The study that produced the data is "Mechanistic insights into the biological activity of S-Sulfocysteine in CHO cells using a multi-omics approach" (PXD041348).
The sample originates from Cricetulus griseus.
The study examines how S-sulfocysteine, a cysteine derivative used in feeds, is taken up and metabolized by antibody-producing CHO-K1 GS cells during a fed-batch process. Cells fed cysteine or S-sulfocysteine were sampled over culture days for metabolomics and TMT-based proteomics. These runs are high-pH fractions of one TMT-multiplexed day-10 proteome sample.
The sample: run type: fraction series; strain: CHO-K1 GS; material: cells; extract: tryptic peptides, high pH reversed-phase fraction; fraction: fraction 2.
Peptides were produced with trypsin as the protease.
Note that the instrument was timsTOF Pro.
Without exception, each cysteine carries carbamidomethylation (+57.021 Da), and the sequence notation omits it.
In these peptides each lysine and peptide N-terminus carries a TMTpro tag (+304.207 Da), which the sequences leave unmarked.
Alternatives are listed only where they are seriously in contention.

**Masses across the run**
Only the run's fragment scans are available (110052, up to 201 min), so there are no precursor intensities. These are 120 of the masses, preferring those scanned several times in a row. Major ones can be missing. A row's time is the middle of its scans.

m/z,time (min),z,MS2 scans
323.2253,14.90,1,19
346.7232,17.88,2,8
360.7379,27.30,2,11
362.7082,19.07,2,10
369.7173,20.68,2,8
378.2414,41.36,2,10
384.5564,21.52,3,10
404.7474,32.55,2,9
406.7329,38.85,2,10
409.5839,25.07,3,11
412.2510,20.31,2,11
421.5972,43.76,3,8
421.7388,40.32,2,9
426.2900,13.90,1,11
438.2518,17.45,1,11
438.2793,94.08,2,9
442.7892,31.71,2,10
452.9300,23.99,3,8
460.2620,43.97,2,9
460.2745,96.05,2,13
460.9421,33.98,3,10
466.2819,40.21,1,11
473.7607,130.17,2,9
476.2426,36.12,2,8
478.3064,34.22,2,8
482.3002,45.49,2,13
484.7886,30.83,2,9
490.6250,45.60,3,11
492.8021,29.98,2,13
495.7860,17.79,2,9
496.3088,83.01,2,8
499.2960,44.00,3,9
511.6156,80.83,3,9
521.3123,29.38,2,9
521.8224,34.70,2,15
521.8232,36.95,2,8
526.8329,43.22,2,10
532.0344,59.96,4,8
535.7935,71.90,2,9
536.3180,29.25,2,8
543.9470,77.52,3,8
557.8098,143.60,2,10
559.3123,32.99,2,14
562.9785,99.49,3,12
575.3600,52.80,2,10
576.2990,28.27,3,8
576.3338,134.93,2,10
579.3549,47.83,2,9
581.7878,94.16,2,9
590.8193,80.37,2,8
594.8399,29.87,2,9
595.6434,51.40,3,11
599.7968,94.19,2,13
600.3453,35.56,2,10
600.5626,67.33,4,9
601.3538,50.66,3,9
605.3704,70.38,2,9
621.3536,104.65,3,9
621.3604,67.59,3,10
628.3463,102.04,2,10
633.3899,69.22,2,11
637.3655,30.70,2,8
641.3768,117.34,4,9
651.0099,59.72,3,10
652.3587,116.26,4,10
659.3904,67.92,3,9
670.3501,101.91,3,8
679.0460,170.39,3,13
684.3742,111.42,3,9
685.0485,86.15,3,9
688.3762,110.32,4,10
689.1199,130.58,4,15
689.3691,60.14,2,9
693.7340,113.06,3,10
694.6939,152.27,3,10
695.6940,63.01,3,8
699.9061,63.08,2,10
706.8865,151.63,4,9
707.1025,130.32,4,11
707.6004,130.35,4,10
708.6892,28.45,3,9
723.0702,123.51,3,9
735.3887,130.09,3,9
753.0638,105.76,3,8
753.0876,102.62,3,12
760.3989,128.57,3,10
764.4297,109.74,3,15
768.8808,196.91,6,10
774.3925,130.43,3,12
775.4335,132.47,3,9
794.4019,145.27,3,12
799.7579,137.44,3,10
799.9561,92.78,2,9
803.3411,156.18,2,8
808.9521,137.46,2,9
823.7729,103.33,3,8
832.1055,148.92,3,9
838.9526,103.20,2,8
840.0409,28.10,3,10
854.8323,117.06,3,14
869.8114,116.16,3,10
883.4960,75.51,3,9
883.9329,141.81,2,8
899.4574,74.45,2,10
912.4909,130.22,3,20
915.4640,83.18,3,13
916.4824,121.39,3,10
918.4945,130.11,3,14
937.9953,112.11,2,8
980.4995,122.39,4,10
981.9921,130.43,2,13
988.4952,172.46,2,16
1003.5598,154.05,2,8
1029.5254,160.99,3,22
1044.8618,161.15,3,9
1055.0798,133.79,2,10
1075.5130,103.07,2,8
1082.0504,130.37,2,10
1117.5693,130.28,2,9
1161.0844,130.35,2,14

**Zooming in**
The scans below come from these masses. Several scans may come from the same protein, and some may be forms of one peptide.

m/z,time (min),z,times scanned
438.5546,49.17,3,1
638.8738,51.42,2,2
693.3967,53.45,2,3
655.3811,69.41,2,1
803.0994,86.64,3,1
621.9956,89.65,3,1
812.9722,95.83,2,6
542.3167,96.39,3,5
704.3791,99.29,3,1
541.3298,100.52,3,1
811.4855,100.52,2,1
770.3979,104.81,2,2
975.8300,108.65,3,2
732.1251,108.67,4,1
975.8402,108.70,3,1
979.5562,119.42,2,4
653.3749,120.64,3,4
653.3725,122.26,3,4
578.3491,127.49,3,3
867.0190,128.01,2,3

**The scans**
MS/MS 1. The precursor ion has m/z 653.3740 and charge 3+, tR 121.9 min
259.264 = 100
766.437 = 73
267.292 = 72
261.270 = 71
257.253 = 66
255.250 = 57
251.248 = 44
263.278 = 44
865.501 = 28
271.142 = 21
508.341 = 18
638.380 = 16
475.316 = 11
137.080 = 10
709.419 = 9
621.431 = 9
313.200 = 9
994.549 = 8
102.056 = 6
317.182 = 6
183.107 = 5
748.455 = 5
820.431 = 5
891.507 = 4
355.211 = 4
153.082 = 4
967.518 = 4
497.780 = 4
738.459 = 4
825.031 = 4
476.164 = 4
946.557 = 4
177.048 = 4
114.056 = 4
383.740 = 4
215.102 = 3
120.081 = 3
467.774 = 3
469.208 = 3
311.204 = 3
Matched peaks: 508.34 -> y2, 621.43 -> y3, 475.32 -> b2, 638.38 -> b3, 709.42 -> b4, 766.44 -> b5, 865.50 -> b6, 994.55 -> b7, 946.56 -> y6-H2O, 102.06 -> E immonium
Rank 1: VAYAGVEVDELGK (high, 99%)

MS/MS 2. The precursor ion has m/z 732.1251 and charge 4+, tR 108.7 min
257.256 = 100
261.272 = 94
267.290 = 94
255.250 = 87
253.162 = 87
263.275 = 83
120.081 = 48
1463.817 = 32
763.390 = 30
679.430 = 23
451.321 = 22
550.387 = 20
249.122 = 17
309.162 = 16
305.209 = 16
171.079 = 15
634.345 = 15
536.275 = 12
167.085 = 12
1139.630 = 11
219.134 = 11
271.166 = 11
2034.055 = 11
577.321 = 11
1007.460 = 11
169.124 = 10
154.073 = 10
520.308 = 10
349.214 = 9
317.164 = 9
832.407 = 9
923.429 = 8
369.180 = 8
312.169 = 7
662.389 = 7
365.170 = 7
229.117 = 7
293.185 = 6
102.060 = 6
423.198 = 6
Matched peaks: 451.32 -> y1, 550.39 -> y2, 679.43 -> y3, 1139.63 -> y7, 520.31 -> b3, 577.32 -> b4, 634.35 -> b5, 763.39 -> b6, 923.43 -> b7, 120.08 -> F immonium
Rank 1: ASGGGECTVQPVGPNAPDTFEVK (fairly high, 90%)

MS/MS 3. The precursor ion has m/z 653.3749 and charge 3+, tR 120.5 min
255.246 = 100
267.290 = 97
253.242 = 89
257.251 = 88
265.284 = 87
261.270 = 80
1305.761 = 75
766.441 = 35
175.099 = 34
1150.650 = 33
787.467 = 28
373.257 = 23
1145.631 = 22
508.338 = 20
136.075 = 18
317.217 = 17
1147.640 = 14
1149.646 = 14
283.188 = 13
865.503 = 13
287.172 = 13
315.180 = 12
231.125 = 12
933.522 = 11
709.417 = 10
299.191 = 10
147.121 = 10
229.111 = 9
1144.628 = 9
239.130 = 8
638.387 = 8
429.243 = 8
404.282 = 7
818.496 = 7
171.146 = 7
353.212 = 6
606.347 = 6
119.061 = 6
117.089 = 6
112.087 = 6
The same precursor as scan 1. Recurring here: that scan's b3, b4, b5, b6 and y2.
Matched peaks: 508.34 -> y2, 404.28 -> b1, 638.39 -> b3, 709.42 -> b4, 766.44 -> b5, 865.50 -> b6, 136.08 -> Y immonium
Rank 1: VAYAGVEVDELGK (fairly high, 90%)

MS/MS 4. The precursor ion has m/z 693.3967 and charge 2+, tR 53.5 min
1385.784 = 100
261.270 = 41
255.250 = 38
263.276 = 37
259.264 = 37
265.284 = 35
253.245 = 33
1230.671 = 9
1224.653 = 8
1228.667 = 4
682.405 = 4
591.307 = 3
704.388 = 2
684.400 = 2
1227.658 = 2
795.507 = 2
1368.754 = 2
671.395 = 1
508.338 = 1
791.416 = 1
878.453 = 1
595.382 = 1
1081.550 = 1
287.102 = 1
Matched peaks: 508.34 -> y2, 595.38 -> y3, 682.41 -> y4, 591.31 -> b3, 704.39 -> b4, 791.42 -> b5, 878.45 -> b6, 684.40 -> parent-H2O 2+, 1385.78 -> parent
Rank 1: GNDISSGK (fairly high, 90%)

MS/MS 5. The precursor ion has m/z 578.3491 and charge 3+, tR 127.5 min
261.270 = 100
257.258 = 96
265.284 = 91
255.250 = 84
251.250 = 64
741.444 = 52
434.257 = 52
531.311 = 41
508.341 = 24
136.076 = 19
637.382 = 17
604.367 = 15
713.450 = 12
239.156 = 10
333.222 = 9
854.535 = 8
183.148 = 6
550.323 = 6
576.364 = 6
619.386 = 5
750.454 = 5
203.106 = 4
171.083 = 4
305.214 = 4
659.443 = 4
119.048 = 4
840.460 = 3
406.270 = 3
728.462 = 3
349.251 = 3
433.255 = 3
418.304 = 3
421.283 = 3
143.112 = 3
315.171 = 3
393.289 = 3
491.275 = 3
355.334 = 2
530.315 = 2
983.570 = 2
Matched peaks: 508.34 -> y2, 637.38 -> y3, 434.26 -> b1, 531.31 -> b2, 741.44 -> b4, 854.54 -> b5, 983.57 -> b6, 713.45 -> a4, 421.28 -> internal-PPLL, 550.32 -> internal-PPLLE, 305.21 -> intact tag
Rank 1: EPPLLELEGK (high, 99%)

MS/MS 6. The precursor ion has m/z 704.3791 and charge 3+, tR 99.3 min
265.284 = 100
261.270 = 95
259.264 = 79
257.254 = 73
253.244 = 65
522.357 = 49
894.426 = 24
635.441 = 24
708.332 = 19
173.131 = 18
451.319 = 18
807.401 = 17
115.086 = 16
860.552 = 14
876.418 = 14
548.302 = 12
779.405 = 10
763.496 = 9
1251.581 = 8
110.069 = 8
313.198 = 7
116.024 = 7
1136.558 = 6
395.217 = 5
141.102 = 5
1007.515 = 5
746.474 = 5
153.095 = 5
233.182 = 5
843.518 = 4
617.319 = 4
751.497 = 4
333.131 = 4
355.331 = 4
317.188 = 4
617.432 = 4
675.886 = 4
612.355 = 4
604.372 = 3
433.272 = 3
Matched peaks: 451.32 -> y1, 522.36 -> y2, 635.44 -> y3, 763.50 -> y4, 860.55 -> y5, 433.27 -> b1, 548.30 -> b2, 708.33 -> b3, 807.40 -> b4, 894.43 -> b5, 1007.52 -> b6, 1136.56 -> b7, 1251.58 -> b8, 617.43 -> y3-H2O, 746.47 -> y4-NH3, 843.52 -> y5-NH3, 876.42 -> b5-H2O, 779.41 -> a4
Rank 1: QDCVSIEDPQIAK (high, 99%)

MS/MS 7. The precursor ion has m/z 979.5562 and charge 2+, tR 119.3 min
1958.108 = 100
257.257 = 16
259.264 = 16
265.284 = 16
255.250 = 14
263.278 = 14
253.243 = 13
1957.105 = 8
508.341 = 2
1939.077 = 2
Matched peaks: 508.34 -> y2, 1958.11 -> parent
Rank 1: VAYAGVEVDELGK (low, 60%)

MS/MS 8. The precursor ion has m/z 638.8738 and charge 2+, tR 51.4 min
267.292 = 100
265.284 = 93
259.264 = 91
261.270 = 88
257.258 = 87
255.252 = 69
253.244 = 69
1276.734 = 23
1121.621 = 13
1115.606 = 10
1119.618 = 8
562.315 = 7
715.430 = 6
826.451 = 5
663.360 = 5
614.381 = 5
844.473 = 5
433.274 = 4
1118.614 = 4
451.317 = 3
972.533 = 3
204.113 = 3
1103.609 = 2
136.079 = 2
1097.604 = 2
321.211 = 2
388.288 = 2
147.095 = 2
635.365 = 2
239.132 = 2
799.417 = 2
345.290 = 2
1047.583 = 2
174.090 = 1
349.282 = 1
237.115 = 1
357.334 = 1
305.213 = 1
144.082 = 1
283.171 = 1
Matched peaks: none made
Rank 1: no reliable match

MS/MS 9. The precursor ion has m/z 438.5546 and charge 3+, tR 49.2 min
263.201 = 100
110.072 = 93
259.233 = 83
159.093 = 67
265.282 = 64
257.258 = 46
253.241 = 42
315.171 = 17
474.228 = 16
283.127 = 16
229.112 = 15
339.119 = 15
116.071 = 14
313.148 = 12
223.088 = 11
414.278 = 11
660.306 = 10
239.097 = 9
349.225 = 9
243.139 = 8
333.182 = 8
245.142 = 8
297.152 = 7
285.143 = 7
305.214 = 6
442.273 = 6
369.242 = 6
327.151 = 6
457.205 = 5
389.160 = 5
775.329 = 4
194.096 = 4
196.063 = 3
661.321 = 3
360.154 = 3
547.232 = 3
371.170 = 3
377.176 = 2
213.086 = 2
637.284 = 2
Matched peaks: 377.18 -> y3, 474.23 -> y4, 660.31 -> y5, 775.33 -> y6, 442.27 -> b1, 457.21 -> y4-NH3, 414.28 -> a1, 371.17 -> internal-WPS, 110.07 -> H immonium, 159.09 -> W immonium, 305.21 -> intact tag
Rank 1: HPDWPSDR (high, 99%)

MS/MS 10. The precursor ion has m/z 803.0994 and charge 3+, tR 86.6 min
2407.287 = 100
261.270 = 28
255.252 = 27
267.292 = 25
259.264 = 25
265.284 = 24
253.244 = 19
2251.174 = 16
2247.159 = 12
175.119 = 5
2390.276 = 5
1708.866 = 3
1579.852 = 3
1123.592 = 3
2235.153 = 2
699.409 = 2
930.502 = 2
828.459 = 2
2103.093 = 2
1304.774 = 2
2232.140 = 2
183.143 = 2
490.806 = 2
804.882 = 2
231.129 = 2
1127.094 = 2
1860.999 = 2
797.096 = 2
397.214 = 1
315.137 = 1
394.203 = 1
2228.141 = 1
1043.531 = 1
Matched peaks: 175.12 -> y1, 699.41 -> y6, 828.46 -> y7, 930.50 -> y13 2+, 490.81 -> b3 2+, 1304.77 -> b6, 1579.85 -> b8, 1708.87 -> b9, 797.10 -> parent-H2O 3+, 2407.29 -> parent
Rank 1: QDKPLNCDEPILSNR (fairly high, 90%)

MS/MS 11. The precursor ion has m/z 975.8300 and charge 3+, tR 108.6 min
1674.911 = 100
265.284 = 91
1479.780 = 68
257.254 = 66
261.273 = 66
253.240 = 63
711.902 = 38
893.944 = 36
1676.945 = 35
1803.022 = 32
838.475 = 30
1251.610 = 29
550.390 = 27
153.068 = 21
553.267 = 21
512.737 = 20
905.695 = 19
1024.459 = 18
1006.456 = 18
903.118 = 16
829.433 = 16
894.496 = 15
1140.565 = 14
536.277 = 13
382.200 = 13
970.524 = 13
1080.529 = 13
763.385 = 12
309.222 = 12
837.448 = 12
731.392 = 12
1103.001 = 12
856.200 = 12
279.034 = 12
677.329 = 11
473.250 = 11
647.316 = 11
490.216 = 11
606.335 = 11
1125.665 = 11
Matched peaks: 550.39 -> y2, 1674.91 -> y13, 763.39 -> b6, 1024.46 -> b8, 1251.61 -> b10, 731.39 -> y11-NH3 2+, 829.43 -> y13-NH3 2+, 1006.46 -> b8-H2O
Rank 1: ASGGGECTVQPVGPNAPDTFEVK (low, 60%)

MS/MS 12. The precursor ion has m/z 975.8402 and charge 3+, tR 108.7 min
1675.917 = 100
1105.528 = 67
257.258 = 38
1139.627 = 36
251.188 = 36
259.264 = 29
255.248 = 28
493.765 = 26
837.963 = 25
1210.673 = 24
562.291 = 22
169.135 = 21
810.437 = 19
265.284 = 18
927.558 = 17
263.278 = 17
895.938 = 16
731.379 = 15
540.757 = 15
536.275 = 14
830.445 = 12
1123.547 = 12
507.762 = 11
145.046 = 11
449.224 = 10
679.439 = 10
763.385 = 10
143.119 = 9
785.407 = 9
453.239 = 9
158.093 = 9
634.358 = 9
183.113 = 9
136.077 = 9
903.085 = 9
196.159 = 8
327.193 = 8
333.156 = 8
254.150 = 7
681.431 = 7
Same neutral mass as scan 2, in a different charge state and at about the same time. Recurring here: scan 2's b5, b6, y3 and y7.
Matched peaks: 679.44 -> y3, 927.56 -> y5, 1139.63 -> y7, 1210.67 -> y8, 837.96 -> y13 2+, 634.36 -> b5, 763.39 -> b6, 1123.55 -> b9, 731.38 -> y11-NH3 2+, 1105.53 -> b9-H2O, 254.15 -> internal-PVG
Rank 1: ASGGGECTVQPVGPNAPDTFEVK (fairly high, 90%)

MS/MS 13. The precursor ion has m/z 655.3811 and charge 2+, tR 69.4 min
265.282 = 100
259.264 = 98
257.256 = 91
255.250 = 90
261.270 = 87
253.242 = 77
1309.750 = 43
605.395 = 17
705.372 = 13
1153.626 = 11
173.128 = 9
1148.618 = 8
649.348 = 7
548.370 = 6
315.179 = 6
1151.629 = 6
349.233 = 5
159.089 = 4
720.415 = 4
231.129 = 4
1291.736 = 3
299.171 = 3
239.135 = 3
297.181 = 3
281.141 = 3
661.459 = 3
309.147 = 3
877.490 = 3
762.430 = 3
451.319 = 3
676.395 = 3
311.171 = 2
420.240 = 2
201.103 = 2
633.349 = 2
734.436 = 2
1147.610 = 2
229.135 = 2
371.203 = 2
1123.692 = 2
Matched peaks: 451.32 -> y1, 605.40 -> y3, 720.42 -> y4, 420.24 -> b1, 705.37 -> b4, 1309.75 -> parent
Rank 1: DGLDPGK (low, 60%)

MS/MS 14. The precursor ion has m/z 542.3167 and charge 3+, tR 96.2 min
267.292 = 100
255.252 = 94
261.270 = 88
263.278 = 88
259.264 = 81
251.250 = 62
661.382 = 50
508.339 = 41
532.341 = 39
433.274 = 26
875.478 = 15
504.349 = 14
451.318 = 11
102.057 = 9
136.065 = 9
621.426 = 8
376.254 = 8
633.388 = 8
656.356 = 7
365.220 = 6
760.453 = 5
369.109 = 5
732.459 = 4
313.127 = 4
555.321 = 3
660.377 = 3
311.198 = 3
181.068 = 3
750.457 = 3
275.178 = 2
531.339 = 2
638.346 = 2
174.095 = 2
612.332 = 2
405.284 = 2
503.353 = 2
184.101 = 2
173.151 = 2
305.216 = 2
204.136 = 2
Relative to scan 1, this peptide measures about 333.17 Da lighter. The peaks in common include that scan's y2 and y3. Shifted by that mass: that scan's b4 to 376.25 (b1 here), b5 to 433.27 (b2 here), b6 to 532.34 (b3 here), b7 to 661.38 (b4 here).
Matched peaks: 451.32 -> y1, 508.34 -> y2, 621.43 -> y3, 750.46 -> y4, 376.25 -> b1, 433.27 -> b2, 532.34 -> b3, 661.38 -> b4, 760.45 -> b5, 875.48 -> b6, 732.46 -> y4-H2O, 405.28 -> a2, 504.35 -> a3, 633.39 -> a4, 305.22 -> intact tag
Rank 1: AGVEVDELGK (high, 99%)

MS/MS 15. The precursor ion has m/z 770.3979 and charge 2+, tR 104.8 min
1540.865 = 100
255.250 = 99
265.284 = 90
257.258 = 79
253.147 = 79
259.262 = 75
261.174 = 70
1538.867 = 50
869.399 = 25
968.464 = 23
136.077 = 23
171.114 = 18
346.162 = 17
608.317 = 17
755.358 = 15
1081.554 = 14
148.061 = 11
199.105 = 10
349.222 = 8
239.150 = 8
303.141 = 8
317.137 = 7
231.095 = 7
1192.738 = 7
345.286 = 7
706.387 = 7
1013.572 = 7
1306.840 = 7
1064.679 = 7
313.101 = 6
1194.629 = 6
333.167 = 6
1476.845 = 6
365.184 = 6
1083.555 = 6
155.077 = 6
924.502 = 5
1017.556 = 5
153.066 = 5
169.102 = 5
Matched peaks: 148.06 -> y1, 346.16 -> y3, 608.32 -> b3, 755.36 -> b4, 869.40 -> b5, 968.46 -> b6, 1081.55 -> b7, 1194.63 -> b8, 231.10 -> y2-H2O, 1017.56 -> b7-CH4SO
Rank 1: SSEM[+15.9949]NVLIPTE (fairly high, 90%)

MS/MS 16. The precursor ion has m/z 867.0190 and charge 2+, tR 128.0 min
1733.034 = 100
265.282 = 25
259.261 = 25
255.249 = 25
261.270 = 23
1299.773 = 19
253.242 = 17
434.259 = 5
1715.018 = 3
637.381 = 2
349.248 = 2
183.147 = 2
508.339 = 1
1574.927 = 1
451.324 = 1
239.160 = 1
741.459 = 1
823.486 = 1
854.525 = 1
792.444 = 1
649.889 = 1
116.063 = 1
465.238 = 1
The same neutral mass as scan 5, at another charge. Recurring here: that scan's b1, b4, b5, y2 and y3.
Matched peaks: 451.32 -> y1, 508.34 -> y2, 637.38 -> y3, 1299.77 -> y9, 434.26 -> b1, 741.46 -> b4, 854.53 -> b5, 1733.03 -> parent
Rank 1: EPPLLELEGK (fairly high, 90%)

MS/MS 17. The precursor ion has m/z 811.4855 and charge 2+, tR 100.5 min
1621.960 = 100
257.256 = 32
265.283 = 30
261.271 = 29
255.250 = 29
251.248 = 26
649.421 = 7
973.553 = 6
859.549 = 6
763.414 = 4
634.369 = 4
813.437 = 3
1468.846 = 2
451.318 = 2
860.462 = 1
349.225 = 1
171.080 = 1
Matched peaks: 451.32 -> y1, 649.42 -> y3, 859.55 -> y5, 634.37 -> b3, 763.41 -> b4, 860.46 -> b5, 973.55 -> b6, 1621.96 -> parent
Rank 1: LTDEPLPTK (fairly high, 90%)

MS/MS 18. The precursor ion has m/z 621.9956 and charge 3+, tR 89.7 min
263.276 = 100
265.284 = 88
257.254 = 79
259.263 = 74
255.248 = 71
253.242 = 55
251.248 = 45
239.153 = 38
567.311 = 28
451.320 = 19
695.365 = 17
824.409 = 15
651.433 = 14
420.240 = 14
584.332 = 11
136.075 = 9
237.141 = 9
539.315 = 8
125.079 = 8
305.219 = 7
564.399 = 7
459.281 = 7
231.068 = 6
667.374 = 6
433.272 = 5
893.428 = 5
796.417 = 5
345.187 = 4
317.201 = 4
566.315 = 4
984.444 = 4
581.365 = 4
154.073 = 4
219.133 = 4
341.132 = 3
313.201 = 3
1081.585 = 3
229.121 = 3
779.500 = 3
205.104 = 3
Matched peaks: 451.32 -> y1, 564.40 -> y2, 651.43 -> y3, 779.50 -> y4, 420.24 -> b1, 567.31 -> b2, 695.37 -> b3, 824.41 -> b4, 984.44 -> b5, 539.32 -> a2, 667.37 -> a3, 796.42 -> a4
Rank 1: DFQECTQSLK (high, 99%)

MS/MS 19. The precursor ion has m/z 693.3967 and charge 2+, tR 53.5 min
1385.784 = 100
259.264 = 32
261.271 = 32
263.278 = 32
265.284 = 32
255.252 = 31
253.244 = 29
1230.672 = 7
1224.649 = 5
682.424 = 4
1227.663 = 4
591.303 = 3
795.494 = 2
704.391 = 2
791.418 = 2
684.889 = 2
Same precursor as scan 4 and at about the same time. Recurring here: that scan's b3, b4 and b5.
Matched peaks: 795.49 -> y5, 591.30 -> b3, 704.39 -> b4, 791.42 -> b5, 684.89 -> parent-NH3 2+, 1385.78 -> parent
Rank 1: GNDISSGK (fairly high, 90%)

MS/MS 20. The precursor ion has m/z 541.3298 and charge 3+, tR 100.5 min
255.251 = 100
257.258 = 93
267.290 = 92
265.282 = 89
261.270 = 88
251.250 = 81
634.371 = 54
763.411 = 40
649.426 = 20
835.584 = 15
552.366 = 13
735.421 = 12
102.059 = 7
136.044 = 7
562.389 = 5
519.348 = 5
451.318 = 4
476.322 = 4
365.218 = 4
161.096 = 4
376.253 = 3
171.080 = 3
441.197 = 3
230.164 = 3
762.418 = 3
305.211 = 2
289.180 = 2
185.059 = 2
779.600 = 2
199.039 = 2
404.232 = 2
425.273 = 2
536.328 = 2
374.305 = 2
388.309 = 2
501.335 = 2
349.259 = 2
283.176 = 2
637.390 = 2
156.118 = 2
The same neutral mass as scan 17, at another charge and at about the same time. The peaks in common include that scan's b3, b4, y1 and y3.
Matched peaks: 451.32 -> y1, 552.37 -> y2, 649.43 -> y3, 519.35 -> b2, 634.37 -> b3, 763.41 -> b4, 501.34 -> b2-H2O, 735.42 -> a4, 305.21 -> intact tag
Rank 1: LTDEPLPTK (high, 99%)

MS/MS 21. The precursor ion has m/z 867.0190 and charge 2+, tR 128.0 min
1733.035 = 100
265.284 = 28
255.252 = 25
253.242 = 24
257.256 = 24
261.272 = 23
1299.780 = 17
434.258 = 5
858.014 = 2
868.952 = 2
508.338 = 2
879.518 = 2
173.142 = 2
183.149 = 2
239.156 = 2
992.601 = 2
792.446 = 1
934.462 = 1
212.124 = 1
Same precursor as scan 16 and at about the same time. Recurring here: scan 16's b1, y2 and y9.
Matched peaks: 508.34 -> y2, 879.52 -> y5, 992.60 -> y6, 1299.78 -> y9, 434.26 -> b1, 858.01 -> parent-H2O 2+, 1733.04 -> parent
Rank 1: EPPLLELEGK (fairly high, 90%)

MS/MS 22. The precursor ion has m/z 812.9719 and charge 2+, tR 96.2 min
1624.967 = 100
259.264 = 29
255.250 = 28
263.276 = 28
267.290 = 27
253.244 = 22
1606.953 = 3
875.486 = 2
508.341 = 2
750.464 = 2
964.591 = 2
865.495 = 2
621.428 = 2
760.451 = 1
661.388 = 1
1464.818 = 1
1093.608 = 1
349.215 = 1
The same neutral mass as scan 14, at another charge and at about the same time. The peaks in common include scan 14's b4, b5, b6, y2, y3 and y4.
Matched peaks: 508.34 -> y2, 621.43 -> y3, 750.46 -> y4, 865.50 -> y5, 1093.61 -> y7, 661.39 -> b4, 760.45 -> b5, 875.49 -> b6
Rank 1: AGVEVDELGK (fairly high, 90%)

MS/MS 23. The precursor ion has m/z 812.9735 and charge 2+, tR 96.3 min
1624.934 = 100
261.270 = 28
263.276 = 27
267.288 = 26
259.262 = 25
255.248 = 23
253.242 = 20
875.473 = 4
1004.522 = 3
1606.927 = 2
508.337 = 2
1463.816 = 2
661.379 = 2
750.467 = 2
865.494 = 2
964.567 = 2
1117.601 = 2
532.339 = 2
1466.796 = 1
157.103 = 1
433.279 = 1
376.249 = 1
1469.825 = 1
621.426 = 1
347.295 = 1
Same precursor as scan 22 and at about the same time. The peaks in common include scan 22's b4, b6, y2, y3, y4 and y5.
Matched peaks: 508.34 -> y2, 621.43 -> y3, 750.47 -> y4, 865.49 -> y5, 964.57 -> y6, 376.25 -> b1, 433.28 -> b2, 532.34 -> b3, 661.38 -> b4, 875.47 -> b6, 1004.52 -> b7, 1117.60 -> b8, 1624.93 -> parent
Rank 1: AGVEVDELGK (fairly high, 90%)

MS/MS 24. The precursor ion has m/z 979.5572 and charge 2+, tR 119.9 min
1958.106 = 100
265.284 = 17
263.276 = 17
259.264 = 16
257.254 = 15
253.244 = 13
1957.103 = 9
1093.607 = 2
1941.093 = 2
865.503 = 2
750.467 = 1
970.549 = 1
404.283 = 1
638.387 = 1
Same neutral mass as scan 3, in a different charge state. Recurring here: scan 3's b1, b3 and b6.
Matched peaks: 750.47 -> y4, 404.28 -> b1, 638.39 -> b3, 865.50 -> b6, 1093.61 -> b8, 970.55 -> parent-H2O 2+, 1958.11 -> parent
Rank 1: VAYAGVEVDELGK (fairly high, 90%)

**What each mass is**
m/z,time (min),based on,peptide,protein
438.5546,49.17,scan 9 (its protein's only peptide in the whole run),HPDWPSDR,Hyal2 (rests on one peptide)
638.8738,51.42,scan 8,unassigned,-
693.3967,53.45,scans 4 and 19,GNDISSGK,Pebp1
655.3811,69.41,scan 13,DGLDPGK (uncertain),"Pebp1, if the peptide is right"
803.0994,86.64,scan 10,QDKPLNCDEPILSNR,Pebp1
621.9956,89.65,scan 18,DFQECTQSLK,Dtx3l
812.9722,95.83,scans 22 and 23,AGVEVDELGK,Pebp1
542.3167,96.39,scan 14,AGVEVDELGK,Pebp1
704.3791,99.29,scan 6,QDCVSIEDPQIAK,Dtx3l
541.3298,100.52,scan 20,LTDEPLPTK,Rab32
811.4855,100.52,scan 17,LTDEPLPTK,Rab32
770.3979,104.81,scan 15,SSEM[+15.9949]NVLIPTE,Cap1
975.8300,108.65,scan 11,ASGGGECTVQPVGPNAPDTFEVK (uncertain),"Dtx3l, if the peptide is right"
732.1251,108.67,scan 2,ASGGGECTVQPVGPNAPDTFEVK,Dtx3l
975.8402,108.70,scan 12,ASGGGECTVQPVGPNAPDTFEVK,Dtx3l
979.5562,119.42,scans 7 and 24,VAYAGVEVDELGK,Pebp1
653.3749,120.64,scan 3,VAYAGVEVDELGK,Pebp1
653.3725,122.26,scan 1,VAYAGVEVDELGK,Pebp1
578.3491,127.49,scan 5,EPPLLELEGK,Cap1
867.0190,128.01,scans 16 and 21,EPPLLELEGK,Cap1

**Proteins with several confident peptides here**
- Scans 1, 3, 4, 10, 14, 19, 22, 23 and 24: 4 peptides of Phosphatidylethanolamine-binding protein 1 (Pebp1, A0A8C2MPJ6). These scans cover residues 27-39, 94-101 and 147-161 of its 207 residues. Scans 7 and 13 may belong here too.
- Scans 2, 6, 12 and 18: 3 peptides of E3 ubiquitin-protein ligase (Dtx3l, A0A9J7FU95). These scans cover residues 34-56 and 350-372 of its 793 residues. Scan 11 may belong here too.
- Scans 5, 15, 16 and 21: 2 peptides of Adenylyl cyclase-associated protein (Cap1, G3HN88). These scans cover residues 317-326 and 433-443 of its 474 residues.